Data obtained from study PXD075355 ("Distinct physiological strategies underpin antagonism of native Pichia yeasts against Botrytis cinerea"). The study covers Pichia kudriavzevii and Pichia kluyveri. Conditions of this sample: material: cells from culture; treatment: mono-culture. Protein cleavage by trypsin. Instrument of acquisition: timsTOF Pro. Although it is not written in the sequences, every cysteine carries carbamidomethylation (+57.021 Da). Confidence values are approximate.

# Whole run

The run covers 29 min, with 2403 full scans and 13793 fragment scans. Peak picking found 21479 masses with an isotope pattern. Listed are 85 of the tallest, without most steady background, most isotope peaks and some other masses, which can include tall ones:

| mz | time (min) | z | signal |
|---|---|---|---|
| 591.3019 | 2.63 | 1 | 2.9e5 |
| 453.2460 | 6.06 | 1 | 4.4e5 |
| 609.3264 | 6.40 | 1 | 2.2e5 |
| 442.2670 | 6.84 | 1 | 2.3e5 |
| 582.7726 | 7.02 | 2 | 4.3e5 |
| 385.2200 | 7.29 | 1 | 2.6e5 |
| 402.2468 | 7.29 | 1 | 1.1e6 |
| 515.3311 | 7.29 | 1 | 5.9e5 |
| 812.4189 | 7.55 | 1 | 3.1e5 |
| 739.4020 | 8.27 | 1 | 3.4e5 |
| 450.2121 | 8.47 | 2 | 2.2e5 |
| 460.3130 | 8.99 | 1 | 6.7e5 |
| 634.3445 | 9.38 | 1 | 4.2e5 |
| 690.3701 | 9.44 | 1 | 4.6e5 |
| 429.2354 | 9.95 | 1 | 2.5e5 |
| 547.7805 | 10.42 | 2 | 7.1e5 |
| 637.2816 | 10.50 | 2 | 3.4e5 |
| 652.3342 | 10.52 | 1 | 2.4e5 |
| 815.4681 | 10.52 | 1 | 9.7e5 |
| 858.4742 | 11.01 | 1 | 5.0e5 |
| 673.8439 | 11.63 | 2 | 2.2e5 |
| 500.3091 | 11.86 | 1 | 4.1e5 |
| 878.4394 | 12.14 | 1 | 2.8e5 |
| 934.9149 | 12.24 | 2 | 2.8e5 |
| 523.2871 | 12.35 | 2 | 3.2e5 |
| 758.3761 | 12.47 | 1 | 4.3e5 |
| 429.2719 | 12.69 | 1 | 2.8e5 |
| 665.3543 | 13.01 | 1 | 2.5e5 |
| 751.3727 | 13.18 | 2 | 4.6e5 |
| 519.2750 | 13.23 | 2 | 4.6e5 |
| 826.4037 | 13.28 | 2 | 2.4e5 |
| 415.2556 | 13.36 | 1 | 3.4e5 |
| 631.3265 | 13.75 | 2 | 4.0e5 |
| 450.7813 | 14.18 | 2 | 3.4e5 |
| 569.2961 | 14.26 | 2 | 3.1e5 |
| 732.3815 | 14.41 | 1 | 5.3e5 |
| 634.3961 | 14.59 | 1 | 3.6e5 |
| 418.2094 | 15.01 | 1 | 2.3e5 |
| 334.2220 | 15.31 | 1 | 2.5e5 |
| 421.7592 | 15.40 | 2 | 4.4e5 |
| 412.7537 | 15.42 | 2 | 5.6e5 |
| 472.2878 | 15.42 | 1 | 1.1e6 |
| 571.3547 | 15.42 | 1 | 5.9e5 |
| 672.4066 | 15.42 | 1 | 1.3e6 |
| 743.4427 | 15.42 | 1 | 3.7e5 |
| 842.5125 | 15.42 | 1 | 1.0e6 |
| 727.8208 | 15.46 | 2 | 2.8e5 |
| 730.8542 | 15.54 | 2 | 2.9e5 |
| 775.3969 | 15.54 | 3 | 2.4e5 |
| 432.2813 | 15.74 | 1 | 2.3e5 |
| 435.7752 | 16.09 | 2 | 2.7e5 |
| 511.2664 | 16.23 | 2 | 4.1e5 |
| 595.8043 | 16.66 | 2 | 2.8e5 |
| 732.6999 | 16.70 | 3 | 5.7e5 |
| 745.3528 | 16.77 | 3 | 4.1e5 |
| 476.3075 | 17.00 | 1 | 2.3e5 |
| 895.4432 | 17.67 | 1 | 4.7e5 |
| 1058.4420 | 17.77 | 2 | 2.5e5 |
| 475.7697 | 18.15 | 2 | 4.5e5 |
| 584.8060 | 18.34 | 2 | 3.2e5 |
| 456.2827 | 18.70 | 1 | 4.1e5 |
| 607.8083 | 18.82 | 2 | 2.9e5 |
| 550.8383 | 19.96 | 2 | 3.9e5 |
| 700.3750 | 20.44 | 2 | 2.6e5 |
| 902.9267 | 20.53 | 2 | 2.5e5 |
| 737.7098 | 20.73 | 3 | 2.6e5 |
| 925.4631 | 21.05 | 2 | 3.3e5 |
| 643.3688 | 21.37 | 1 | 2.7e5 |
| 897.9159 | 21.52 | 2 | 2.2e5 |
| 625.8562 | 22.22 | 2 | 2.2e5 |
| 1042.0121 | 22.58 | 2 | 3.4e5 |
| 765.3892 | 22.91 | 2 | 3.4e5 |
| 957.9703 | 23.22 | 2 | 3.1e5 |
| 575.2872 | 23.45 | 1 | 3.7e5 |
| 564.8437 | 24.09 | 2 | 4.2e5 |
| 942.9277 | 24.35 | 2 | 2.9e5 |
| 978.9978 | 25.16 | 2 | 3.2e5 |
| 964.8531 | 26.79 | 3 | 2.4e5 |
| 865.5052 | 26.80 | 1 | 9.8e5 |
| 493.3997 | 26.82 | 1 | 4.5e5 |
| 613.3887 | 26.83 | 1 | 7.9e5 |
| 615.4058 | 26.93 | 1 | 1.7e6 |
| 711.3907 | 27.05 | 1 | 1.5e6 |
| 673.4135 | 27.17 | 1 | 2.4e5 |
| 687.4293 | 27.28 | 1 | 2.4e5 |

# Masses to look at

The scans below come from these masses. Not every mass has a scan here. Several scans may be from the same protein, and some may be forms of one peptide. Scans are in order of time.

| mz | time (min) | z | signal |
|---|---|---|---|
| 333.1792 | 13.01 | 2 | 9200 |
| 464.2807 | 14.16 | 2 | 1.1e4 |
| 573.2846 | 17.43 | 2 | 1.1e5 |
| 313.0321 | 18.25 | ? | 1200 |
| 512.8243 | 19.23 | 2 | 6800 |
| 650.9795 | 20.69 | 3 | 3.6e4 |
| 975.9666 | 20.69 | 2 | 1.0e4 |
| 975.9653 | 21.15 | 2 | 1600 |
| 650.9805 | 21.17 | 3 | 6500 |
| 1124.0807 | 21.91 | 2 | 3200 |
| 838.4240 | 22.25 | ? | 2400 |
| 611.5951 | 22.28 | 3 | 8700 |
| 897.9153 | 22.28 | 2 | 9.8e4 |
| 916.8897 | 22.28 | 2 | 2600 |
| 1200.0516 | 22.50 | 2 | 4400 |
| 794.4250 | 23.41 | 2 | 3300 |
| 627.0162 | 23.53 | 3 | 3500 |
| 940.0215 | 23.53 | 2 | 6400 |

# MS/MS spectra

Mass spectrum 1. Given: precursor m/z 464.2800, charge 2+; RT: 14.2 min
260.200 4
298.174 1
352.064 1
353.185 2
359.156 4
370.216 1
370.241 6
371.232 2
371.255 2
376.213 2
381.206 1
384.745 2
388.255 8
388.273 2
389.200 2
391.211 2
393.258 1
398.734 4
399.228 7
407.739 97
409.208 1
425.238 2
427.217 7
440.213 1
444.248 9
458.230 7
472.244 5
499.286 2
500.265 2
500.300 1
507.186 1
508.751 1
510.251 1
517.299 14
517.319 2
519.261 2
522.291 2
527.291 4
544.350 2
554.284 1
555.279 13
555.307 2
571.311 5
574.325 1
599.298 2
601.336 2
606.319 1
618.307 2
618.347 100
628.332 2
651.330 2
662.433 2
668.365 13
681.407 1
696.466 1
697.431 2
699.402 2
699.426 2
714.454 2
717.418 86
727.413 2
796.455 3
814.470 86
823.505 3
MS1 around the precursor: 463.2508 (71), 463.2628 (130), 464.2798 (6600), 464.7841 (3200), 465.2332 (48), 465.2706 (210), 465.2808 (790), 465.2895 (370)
Putative peptide: IPVTEQLK (99%)
Peaks accounted for:
  260.200 y2+
  359.156 int(TEQ)
  371.232 y3-NH3+
  388.255 y3+
  398.734 y7-H2O++
  399.228 y7-NH3++
  407.739 y7++
  427.217 int(PVTE)
  472.244 int(TEQL)
  499.286 y4-H2O+
  517.299 y4+
  522.291 b5-H2O+
  555.279 int(PVTEQ)
  618.347 y5+
  651.330 b6-NH3+
  668.365 b6+
  699.402 y6-H2O+
  717.418 y6+
  796.455 y7-H2O+
  814.470 y7+

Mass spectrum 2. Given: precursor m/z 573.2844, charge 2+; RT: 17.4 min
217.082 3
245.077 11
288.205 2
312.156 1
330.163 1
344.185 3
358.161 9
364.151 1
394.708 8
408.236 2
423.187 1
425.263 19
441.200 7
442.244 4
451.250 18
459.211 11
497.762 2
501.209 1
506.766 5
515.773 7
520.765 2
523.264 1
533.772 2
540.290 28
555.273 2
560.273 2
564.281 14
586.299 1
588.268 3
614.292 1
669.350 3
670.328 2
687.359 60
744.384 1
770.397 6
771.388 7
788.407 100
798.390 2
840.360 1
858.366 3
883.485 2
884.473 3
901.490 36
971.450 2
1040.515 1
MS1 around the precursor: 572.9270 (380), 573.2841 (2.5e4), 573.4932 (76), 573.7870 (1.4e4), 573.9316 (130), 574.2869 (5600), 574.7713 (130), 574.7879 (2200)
Putative peptide: DELTFDHLR (99%)
Peaks accounted for:
  217.082 a2+
  245.077 b2+
  288.205 y2+
  330.163 a3+
  344.185 y5++
  358.161 b3+
  364.151 int(TFD)
  394.708 y6++
  408.236 y3-NH3+
  425.263 y3+
  441.200 b4-H2O+
  442.244 y7-H2O++
  451.250 y7++
  459.211 b4+
  501.209 int(TFDH)
  506.766 y8-H2O++
  515.773 y8++
  523.264 y4-NH3+
  540.290 y4+
  564.281 parent-H2O++
  588.268 b5-H2O+
  669.350 y5-H2O+
  670.328 y5-NH3+
  687.359 y5+
  770.397 y6-H2O+
  771.388 y6-NH3+
  788.407 y6+
  840.360 b7-H2O+
  858.366 b7+
  883.485 y7-H2O+
  884.473 y7-NH3+
  901.490 y7+
  971.450 b8+

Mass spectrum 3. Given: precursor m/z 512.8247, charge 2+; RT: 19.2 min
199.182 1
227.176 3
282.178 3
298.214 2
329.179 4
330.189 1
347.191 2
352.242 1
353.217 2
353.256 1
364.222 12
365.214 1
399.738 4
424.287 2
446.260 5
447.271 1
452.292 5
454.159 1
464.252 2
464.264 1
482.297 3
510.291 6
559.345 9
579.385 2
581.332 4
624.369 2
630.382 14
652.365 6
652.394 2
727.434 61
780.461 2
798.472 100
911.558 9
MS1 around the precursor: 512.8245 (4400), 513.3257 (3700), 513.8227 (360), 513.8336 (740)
Putative peptide: IIAPALVEAK (99%)
Peaks accounted for:
  199.182 a2+
  227.176 b2+
  298.214 b3+
  329.179 y3-H2O+
  347.191 y3+
  353.217 int(IAPA)
  364.222 y7++
  399.738 y8++
  446.260 y4+
  447.271 y9-H2O++
  510.291 int(PALVE)
  559.345 y5+
  579.385 b6+
  581.332 int(PALVEA)
  630.382 y6+
  727.434 y7+
  780.461 y8-H2O+
  798.472 y8+
  911.558 y9+

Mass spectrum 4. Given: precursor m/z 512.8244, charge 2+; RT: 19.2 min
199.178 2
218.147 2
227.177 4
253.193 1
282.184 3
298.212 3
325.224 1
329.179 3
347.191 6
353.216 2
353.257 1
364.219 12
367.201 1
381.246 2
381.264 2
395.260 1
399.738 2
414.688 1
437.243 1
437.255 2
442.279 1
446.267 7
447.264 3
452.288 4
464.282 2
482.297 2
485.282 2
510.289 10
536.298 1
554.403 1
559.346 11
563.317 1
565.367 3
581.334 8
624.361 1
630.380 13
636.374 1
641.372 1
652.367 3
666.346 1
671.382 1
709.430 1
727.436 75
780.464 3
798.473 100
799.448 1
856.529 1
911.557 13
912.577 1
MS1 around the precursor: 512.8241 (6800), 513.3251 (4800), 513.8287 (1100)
Same precursor as scan 3 and at about the same time. The peaks in common include scan 3's y4+, y5+, y6+, y7+, y7++, y8+, y8++ and y9+.
Putative peptide: IIAPALVEAK (99%)
Peaks accounted for:
  199.178 a2+
  218.147 y2+
  227.177 b2+
  298.212 b3+
  329.179 y3-H2O+
  347.191 y3+
  353.216 int(IAPA)
  364.219 y7++
  381.246 int(PALV)
  395.260 b4+
  399.738 y8++
  446.267 y4+
  510.289 int(PALVE)
  559.346 y5+
  630.380 y6+
  709.430 y7-H2O+
  727.436 y7+
  780.464 y8-H2O+
  798.473 y8+
  911.557 y9+

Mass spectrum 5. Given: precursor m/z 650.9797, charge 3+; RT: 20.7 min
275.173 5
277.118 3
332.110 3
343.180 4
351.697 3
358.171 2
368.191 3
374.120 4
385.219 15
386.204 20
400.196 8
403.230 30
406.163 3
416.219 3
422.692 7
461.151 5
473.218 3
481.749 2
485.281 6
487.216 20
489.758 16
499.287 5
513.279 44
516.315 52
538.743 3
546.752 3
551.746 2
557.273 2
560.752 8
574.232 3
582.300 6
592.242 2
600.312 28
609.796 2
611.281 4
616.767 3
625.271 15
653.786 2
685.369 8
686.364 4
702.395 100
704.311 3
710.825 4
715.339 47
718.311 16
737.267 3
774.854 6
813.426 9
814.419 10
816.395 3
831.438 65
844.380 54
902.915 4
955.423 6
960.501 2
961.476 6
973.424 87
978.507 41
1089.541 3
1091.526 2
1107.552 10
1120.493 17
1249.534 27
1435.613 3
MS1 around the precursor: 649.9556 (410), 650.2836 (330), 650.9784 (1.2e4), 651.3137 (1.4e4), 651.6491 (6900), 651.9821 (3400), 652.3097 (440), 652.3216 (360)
Putative peptide: RADGISDEEFEWIQQK (99%)
Peaks accounted for:
  275.173 y2+
  277.118 int(EF)
  332.110 int(SDE)
  351.697 y5++
  358.171 b7++
  374.120 int(DEE)
  385.219 y3-H2O+
  386.204 y3-NH3+
  400.196 b4+
  403.230 y3+
  406.163 int(EEF)
  416.219 y6++
  422.692 b8++
  461.151 int(SDEE)
  485.281 a5+
  487.216 b9++
  489.758 y7++
  499.287 y4-NH3+
  513.279 b5+
  516.315 y4+
  551.746 b10-H2O++
  557.273 int(EWIQ)
  560.752 b10++
  582.300 b6-H2O+
  592.242 int(EFEW)
  600.312 b6+
  609.796 y9-H2O++
  625.271 b11++
  685.369 y5-NH3+
  702.395 y5+
  710.825 y11-H2O++
  715.339 b7+
  718.311 b12++
  774.854 b13++
  813.426 y6-H2O+
  814.419 y6-NH3+
  831.438 y6+
  844.380 b8+
  902.915 b15++
  955.423 b9-H2O+
  960.501 y7-H2O+
  961.476 y7-NH3+
  973.424 b9+
  978.507 y7+
  1089.541 y8-H2O+
  1107.552 y8+
  1120.493 b10+
  1249.534 b11+
  1435.613 b12+

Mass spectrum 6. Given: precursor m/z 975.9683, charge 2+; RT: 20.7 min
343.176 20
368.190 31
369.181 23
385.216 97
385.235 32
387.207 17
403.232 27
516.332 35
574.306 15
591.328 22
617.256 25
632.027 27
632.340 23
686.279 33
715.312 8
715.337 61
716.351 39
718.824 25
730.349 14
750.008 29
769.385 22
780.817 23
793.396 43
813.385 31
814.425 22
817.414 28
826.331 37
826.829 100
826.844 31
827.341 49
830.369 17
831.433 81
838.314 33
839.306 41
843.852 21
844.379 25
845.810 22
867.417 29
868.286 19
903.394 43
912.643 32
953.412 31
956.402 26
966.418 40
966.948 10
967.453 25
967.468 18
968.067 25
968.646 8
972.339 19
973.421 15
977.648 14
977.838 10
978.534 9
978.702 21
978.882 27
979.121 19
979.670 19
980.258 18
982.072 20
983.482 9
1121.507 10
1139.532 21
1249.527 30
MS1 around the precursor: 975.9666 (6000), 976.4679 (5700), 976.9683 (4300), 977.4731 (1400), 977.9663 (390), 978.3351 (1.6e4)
The same neutral mass as scan 5, in a different charge state and at about the same time. Shared peaks include that scan's b7+, b8+, b9+, b11+, y3+ and y6+.
Putative peptide: RADGISDEEFEWIQQK (90%)
Peaks accounted for:
  343.176 b3+
  403.232 y3+
  715.337 b7+
  827.341 b8-NH3+
  830.369 b14-NH3++
  831.433 y6+
  844.379 b8+
  956.402 b9-NH3+
  966.948 parent-H2O++
  967.453 parent-NH3++
  973.421 b9+
  1249.527 b11+

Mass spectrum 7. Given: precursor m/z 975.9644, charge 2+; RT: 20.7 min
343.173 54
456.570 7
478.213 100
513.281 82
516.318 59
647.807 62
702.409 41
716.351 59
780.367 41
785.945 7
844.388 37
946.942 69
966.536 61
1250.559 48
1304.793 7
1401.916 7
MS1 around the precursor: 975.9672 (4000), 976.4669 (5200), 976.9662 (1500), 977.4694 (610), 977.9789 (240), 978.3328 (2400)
The same neutral mass as scan 5, in a different charge state and at about the same time. Shared peaks include scan 5's b5+, b8+ and y4+.
Putative peptide: RADGISDEEFEWIQQK (90%)
Peaks accounted for:
  343.173 b3+
  478.213 b9-H2O++
  513.281 b5+
  516.318 y4+
  844.388 b8+

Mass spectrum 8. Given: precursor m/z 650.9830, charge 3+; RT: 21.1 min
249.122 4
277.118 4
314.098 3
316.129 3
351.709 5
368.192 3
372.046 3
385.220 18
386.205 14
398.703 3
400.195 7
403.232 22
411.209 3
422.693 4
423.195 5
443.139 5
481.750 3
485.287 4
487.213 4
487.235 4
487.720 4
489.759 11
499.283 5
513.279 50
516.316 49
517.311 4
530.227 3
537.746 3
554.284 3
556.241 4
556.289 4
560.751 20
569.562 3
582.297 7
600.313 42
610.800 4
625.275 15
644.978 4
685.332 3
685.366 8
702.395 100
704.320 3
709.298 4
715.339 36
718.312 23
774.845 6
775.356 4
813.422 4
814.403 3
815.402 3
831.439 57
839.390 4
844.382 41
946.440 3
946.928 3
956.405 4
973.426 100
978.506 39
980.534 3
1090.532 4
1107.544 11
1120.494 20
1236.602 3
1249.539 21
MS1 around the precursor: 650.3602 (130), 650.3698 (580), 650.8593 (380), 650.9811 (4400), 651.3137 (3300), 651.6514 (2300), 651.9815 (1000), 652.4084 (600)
Same neutral mass as scan 6, at another charge and at about the same time. Recurring here: scan 6's b7+, b8+, b9+, b11+, y3+ and y6+.
Putative peptide: RADGISDEEFEWIQQK (99%)
Peaks accounted for:
  277.118 int(EF)
  316.129 int(EW)
  385.220 y3-H2O+
  386.205 y3-NH3+
  400.195 b4+
  403.232 y3+
  422.693 b8++
  485.287 a5+
  487.213 b9++
  489.759 y7++
  499.283 y4-NH3+
  513.279 b5+
  516.316 y4+
  554.284 y8++
  556.289 int(WIQQ)
  560.751 b10++
  582.297 b6-H2O+
  600.313 b6+
  625.275 b11++
  644.978 parent-H2O+++
  685.366 y5-NH3+
  702.395 y5+
  715.339 b7+
  718.312 b12++
  813.422 y6-H2O+
  831.439 y6+
  844.382 b8+
  956.405 b9-NH3+
  973.426 b9+
  978.506 y7+
  1090.532 y8-NH3+
  1107.544 y8+
  1120.494 b10+
  1236.602 y9+
  1249.539 b11+

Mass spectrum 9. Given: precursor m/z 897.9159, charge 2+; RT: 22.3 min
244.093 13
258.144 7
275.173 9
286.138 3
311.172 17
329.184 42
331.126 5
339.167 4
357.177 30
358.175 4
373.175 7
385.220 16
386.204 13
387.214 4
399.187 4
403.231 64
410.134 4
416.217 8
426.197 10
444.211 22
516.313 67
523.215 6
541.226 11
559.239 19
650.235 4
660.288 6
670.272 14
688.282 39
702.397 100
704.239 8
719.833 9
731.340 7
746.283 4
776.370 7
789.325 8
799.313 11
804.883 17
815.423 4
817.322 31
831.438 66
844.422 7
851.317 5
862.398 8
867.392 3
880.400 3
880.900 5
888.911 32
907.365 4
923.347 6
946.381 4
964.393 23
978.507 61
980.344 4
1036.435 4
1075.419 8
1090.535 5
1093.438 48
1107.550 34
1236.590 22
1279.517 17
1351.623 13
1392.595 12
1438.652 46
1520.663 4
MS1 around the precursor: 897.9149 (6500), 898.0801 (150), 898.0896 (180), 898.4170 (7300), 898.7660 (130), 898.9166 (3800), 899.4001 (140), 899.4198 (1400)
Compared with scan 7, the neutral mass is about 156.10 Da lighter. Recurring here: that scan's y4+. Shifted by that mass: that scan's b5+ to 357.177 (b4+ here), b8+ to 688.282 (b7+ here).
Putative peptide: ADGISDEEFEWIQQK (99%)
Peaks accounted for:
  244.093 b3+
  258.144 y2-NH3+
  275.173 y2+
  286.138 int(DGI)
  329.184 a4+
  339.167 b4-H2O+
  357.177 b4+
  373.175 int(DGIS)
  385.220 y3-H2O+
  386.204 y3-NH3+
  403.231 y3+
  416.217 a5+
  426.197 b5-H2O+
  444.211 b5+
  516.313 y4+
  541.226 b6-H2O+
  559.239 b6+
  660.288 a7+
  670.272 b7-H2O+
  688.282 b7+
  702.397 y5+
  719.833 y11++
  776.370 y12++
  789.325 a8+
  799.313 b8-H2O+
  804.883 y13++
  817.322 b8+
  831.438 y6+
  862.398 y14++
  888.911 parent-H2O++
  946.381 b9-H2O+
  964.393 b9+
  978.507 y7+
  1075.419 b10-H2O+
  1093.438 b10+
  1107.550 y8+
  1236.590 y9+
  1279.517 b11+
  1351.623 y10+
  1392.595 b12+
  1438.652 y11+
  1520.663 b13+

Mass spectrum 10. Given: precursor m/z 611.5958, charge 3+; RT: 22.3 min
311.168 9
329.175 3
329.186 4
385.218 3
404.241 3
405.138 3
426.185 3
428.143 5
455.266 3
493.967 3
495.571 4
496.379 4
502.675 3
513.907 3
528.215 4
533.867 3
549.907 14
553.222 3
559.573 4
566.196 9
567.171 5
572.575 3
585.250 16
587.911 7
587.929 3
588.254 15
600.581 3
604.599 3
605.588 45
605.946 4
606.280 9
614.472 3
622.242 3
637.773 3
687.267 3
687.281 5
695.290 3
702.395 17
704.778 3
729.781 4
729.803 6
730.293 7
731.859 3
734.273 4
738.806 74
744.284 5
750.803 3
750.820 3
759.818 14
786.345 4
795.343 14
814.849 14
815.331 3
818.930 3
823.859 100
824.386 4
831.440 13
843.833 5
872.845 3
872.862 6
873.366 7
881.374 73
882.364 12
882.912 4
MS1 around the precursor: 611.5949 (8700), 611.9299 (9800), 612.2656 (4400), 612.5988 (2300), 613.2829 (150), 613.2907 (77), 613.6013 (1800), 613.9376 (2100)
Against scan 9, the neutral mass is about 37.95 Da heavier. The peaks in common include that scan's y5+ and y6+. Shifted by that mass, divided by the ion's charge: scan 9's y11++ to 738.806, y12++ to 795.343, y13++ to 823.859, y14++ to 881.374.
Putative peptide: ADGISDEEFEWIQQK and a calcium ion in place of two protons (+37.947 Da), position not fixed by the fragments (90%)
Peaks accounted for:
  385.218 y3-H2O+
  605.588 parent-H2O+++
  637.773 y9++
  695.290 y10++
  702.395 y5+
  729.803 y11-H2O++
  730.293 y11-NH3++
  738.806 y11++
  786.345 y12-H2O++
  795.343 y12++
  814.849 y13-H2O++
  823.859 y13++
  831.440 y6+
  872.862 y14-NH3++
  873.366 y14-NH3++ M+1
  881.374 y14++

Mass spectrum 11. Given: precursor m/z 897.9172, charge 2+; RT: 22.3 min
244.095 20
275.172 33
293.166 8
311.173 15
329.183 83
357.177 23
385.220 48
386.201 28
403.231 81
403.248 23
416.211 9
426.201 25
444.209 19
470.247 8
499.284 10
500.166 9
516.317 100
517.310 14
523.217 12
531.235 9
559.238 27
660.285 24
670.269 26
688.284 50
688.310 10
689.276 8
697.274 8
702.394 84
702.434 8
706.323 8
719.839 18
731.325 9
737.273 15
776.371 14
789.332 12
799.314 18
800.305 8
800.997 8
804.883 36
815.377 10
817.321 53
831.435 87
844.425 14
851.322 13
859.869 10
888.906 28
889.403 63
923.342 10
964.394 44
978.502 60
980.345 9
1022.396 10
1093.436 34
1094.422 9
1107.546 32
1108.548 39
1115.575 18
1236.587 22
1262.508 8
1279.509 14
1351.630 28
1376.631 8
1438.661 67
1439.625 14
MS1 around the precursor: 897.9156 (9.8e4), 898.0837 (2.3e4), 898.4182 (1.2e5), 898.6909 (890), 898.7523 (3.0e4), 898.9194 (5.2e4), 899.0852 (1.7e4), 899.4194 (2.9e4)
The same precursor as scan 9 and at about the same time. Recurring here: that scan's y7+, y8+, y9+, y10+, y11+, y11++, y12++ and y13++.
Putative peptide: ADGISDEEFEWIQQK (99%)
Peaks accounted for:
  244.095 b3+
  275.172 y2+
  329.183 a4+
  357.177 b4+
  385.220 y3-H2O+
  386.201 y3-NH3+
  403.231 y3+
  426.201 b5-H2O+
  444.209 b5+
  499.284 y4-NH3+
  516.317 y4+
  559.238 b6+
  660.285 a7+
  670.269 b7-H2O+
  688.284 b7+
  702.394 y5+
  719.839 y11++
  776.371 y12++
  789.332 a8+
  799.314 b8-H2O+
  804.883 y13++
  817.321 b8+
  831.435 y6+
  888.906 parent-H2O++
  889.403 parent-NH3++
  964.394 b9+
  978.502 y7+
  1093.436 b10+
  1107.546 y8+
  1108.548 y8+ M+1
  1236.587 y9+
  1279.509 b11+
  1351.630 y10+
  1438.661 y11+

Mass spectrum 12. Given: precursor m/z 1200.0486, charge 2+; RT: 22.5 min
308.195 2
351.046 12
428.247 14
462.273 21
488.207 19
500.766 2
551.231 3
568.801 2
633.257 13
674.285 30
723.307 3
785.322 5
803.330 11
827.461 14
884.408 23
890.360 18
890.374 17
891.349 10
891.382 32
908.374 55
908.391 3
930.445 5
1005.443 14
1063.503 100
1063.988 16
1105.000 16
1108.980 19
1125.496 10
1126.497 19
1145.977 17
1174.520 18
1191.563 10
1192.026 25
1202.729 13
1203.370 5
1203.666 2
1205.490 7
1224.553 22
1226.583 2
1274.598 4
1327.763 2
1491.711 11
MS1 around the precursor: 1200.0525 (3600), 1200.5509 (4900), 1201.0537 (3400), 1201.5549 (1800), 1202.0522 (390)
Putative peptide: WSPTDSYAPGIVECPSYLNDK (70%)
Peaks accounted for:
  674.285 b6+
  890.374 b8-H2O+
  908.374 b8+
  1005.443 b9+
  1063.503 y19++
  1125.496 y9+
  1224.553 y10+
  1274.598 b12+
  1491.711 y13+

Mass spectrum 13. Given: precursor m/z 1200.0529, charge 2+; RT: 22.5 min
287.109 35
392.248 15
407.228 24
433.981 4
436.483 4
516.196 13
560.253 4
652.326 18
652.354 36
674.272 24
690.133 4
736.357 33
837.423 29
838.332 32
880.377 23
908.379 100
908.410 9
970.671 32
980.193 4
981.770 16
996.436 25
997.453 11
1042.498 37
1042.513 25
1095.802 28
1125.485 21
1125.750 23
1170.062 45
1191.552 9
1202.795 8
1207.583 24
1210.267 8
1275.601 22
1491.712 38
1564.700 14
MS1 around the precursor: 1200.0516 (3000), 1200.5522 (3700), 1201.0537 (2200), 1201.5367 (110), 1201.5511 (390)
Putative peptide: WSPTDSYAPGIVECPSYLNDK (85%)
Peaks accounted for:
  652.326 y5+
  674.272 b6+
  880.377 a8+
  908.379 b8+
  996.436 y8+
  1125.485 y9+
  1491.712 y13+

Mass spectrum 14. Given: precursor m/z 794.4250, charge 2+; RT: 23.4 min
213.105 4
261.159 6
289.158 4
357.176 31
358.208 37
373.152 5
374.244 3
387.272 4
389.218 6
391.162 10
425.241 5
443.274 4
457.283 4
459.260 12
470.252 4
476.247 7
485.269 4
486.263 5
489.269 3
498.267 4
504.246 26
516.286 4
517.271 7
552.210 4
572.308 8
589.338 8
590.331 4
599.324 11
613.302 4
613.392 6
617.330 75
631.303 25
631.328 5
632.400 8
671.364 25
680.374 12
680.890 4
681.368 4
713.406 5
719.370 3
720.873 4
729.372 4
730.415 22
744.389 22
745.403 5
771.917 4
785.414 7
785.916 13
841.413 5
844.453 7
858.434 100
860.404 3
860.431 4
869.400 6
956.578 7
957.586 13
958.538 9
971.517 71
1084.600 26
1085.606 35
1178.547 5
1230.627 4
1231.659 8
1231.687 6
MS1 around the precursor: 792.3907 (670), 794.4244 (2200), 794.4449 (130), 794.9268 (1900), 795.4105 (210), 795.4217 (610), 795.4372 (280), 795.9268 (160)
Putative peptide: IDQFLINLDGTPNK (99%)
Peaks accounted for:
  261.159 y2+
  357.176 b3+
  358.208 y3+
  374.244 int(FLI)
  389.218 int(QFL)
  391.162 int(DQF)
  459.260 y4+
  476.247 a4+
  486.263 y9++
  498.267 y5-H2O+
  504.246 b4+
  516.286 y5+
  589.338 a5+
  599.324 b5-H2O+
  613.302 y6-H2O+
  617.330 b5+
  631.303 y6+
  671.364 y12-H2O++
  680.374 y12++
  729.372 y13-NH3++
  730.415 b6+
  744.389 y7+
  785.414 parent-H2O++
  785.916 parent-NH3++
  841.413 y8-NH3+
  844.453 b7+
  858.434 y8+
  971.517 y9+
  1084.600 y10+
  1230.627 b11+
  1231.659 y11+

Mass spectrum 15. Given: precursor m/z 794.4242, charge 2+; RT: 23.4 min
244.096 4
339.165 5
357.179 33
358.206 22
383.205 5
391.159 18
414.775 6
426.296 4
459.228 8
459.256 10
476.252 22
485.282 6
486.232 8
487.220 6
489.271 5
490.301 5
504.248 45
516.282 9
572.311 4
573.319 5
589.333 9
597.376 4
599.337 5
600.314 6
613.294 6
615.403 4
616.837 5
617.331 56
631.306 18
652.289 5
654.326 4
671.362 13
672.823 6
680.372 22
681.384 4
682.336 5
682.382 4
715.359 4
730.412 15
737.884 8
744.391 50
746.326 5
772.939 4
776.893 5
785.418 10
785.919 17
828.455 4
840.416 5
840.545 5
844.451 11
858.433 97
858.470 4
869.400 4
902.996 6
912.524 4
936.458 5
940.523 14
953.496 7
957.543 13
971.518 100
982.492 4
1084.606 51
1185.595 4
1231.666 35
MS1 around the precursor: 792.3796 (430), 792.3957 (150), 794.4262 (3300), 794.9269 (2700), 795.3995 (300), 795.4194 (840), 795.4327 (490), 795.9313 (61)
The same precursor as scan 14 and at about the same time. Shared peaks include scan 14's y5+, y6+, y7+, y8+, y9+, y10+, y11+ and y12++.
Putative peptide: IDQFLINLDGTPNK (99%)
Peaks accounted for:
  244.096 int(DQ)
  339.165 b3-H2O+
  357.179 b3+
  358.206 y3+
  459.256 y4+
  476.252 a4+
  486.232 b4-H2O+
  487.220 b4-NH3+
  504.248 b4+
  516.282 y5+
  589.333 a5+
  600.314 b5-NH3+
  613.294 y6-H2O+
  617.331 b5+
  631.306 y6+
  671.362 y12-H2O++
  680.372 y12++
  730.412 b6+
  737.884 y13++
  744.391 y7+
  785.418 parent-H2O++
  785.919 parent-NH3++
  840.416 y8-H2O+
  844.451 b7+
  858.433 y8+
  940.523 b8-NH3+
  953.496 y9-H2O+
  957.543 b8+
  971.518 y9+
  1084.606 y10+
  1231.666 y11+

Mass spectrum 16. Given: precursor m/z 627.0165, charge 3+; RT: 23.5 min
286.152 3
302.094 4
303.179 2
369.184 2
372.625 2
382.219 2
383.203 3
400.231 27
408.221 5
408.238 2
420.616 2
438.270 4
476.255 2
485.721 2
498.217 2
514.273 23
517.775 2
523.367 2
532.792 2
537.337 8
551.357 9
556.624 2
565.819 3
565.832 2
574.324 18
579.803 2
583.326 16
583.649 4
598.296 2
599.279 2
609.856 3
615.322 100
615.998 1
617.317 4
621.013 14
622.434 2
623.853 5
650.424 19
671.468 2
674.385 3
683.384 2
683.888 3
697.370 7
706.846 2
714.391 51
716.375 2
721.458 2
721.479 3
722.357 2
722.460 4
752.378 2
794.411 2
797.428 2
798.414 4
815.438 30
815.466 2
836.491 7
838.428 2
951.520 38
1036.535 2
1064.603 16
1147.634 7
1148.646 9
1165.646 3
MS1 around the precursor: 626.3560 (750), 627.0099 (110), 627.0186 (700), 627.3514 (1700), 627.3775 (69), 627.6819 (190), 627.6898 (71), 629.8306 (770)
Putative peptide: LPVQIVADDLTVTNPQR (98%)
Peaks accounted for:
  286.152 y2-NH3+
  303.179 y2+
  382.219 y3-H2O+
  383.203 y3-NH3+
  400.231 y3+
  408.221 y7++
  438.270 b4+
  514.273 y4+
  537.337 int(PVQIV)
  551.357 b5+
  598.296 y5-NH3+
  615.322 y5+
  621.013 parent-H2O+++
  622.434 a6+
  650.424 b6+
  697.370 y6-NH3+
  714.391 y6+
  721.458 b7+
  797.428 y7-H2O+
  798.414 y7-NH3+
  815.438 y7+
  836.491 b8+
  951.520 b9+
  1064.603 b10+
  1147.634 b11-H2O+
  1148.646 b11-H2O+ M+1
  1165.646 b11+

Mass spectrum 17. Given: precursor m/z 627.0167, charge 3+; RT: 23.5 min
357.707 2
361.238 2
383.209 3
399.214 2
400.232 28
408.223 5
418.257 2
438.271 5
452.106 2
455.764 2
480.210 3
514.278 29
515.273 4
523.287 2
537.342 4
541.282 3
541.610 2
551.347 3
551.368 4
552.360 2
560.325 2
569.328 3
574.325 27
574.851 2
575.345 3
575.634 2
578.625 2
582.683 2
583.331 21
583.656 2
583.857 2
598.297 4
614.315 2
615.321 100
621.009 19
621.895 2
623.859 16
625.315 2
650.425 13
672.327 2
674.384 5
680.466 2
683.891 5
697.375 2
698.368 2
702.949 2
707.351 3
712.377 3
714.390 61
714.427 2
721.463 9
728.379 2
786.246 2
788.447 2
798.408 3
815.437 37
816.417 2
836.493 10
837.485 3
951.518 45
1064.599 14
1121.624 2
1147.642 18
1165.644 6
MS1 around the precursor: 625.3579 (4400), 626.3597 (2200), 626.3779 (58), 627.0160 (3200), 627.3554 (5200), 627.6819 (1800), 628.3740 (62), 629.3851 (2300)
Same precursor as scan 16 and at about the same time. Recurring here: scan 16's b10+, b11+, y3+, y4+, y5+, y6+, y7+ and y7++.
Putative peptide: LPVQIVADDLTVTNPQR (98%)
Peaks accounted for:
  399.214 y7-H2O++
  400.232 y3+
  408.223 y7++
  438.271 b4+
  455.764 y8-H2O++
  514.278 y4+
  537.342 int(PVQIV)
  598.297 y5-NH3+
  615.321 y5+
  621.009 parent-H2O+++
  650.425 b6+
  712.377 y13-H2O++
  714.390 y6+
  721.463 b7+
  798.408 y7-NH3+
  815.437 y7+
  836.493 b8+
  951.518 b9+
  1064.599 b10+
  1147.642 b11-H2O+
  1165.644 b11+

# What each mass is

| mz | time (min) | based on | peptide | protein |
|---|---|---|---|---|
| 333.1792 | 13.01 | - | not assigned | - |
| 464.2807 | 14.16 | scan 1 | IPVTEQLK | phosphopyruvate hydratase (A0AAV5R7L3) |
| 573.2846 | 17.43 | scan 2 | DELTFDHLR | Lysophospholipase (A0A099P3G1) |
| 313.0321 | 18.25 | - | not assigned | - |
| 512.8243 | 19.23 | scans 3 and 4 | IIAPALVEAK | a variant or close relative of phosphopyruvate hydratase (A0AAV5R7L3) |
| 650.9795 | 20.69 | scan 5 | RADGISDEEFEWIQQK | Lysophospholipase (A0A099P3G1) |
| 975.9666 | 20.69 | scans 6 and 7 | RADGISDEEFEWIQQK | Lysophospholipase (A0A099P3G1) |
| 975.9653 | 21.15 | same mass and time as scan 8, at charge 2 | RADGISDEEFEWIQQK | Lysophospholipase (A0A099P3G1) |
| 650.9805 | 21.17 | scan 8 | RADGISDEEFEWIQQK | Lysophospholipase (A0A099P3G1) |
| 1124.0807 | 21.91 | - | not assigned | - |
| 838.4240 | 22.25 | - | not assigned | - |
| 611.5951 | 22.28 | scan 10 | ADGISDEEFEWIQQK with a calcium ion in place of two protons (+37.947 Da); the site is not settled | Lysophospholipase (A0A099P3G1) |
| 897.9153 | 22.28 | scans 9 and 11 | ADGISDEEFEWIQQK | Lysophospholipase (A0A099P3G1) |
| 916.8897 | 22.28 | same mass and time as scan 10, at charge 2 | ADGISDEEFEWIQQK, carrying a calcium ion in place of two protons (+37.947 Da) at an undetermined site | Lysophospholipase (A0A099P3G1) |
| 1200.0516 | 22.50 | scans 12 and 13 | WSPTDSYAPGIVECPSYLNDK | Lysophospholipase (A0A099P3G1) |
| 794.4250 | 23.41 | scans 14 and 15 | IDQFLINLDGTPNK | a variant or close relative of phosphopyruvate hydratase (A0AAV5R7L3) |
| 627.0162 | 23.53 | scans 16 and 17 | LPVQIVADDLTVTNPQR | a variant or close relative of phosphopyruvate hydratase (A0AAV5R7L3) |
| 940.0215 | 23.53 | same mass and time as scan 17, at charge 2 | LPVQIVADDLTVTNPQR | a variant or close relative of phosphopyruvate hydratase (A0AAV5R7L3) |

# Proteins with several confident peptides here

- Scans 1, 3, 4, 14, 15, 16 and 17: 4 peptides of phosphopyruvate hydratase (DAPK24_038570, A0AAV5R7L3) or of its close relatives.
- Scans 2, 5, 6, 7, 8, 9, 10, 11 and 13: 4 peptides of Lysophospholipase (C5L36_0E02900, A0A099P3G1). These scans cover residues 18-38 and 49-73 of its 677 residues. Scan 12 may belong here too.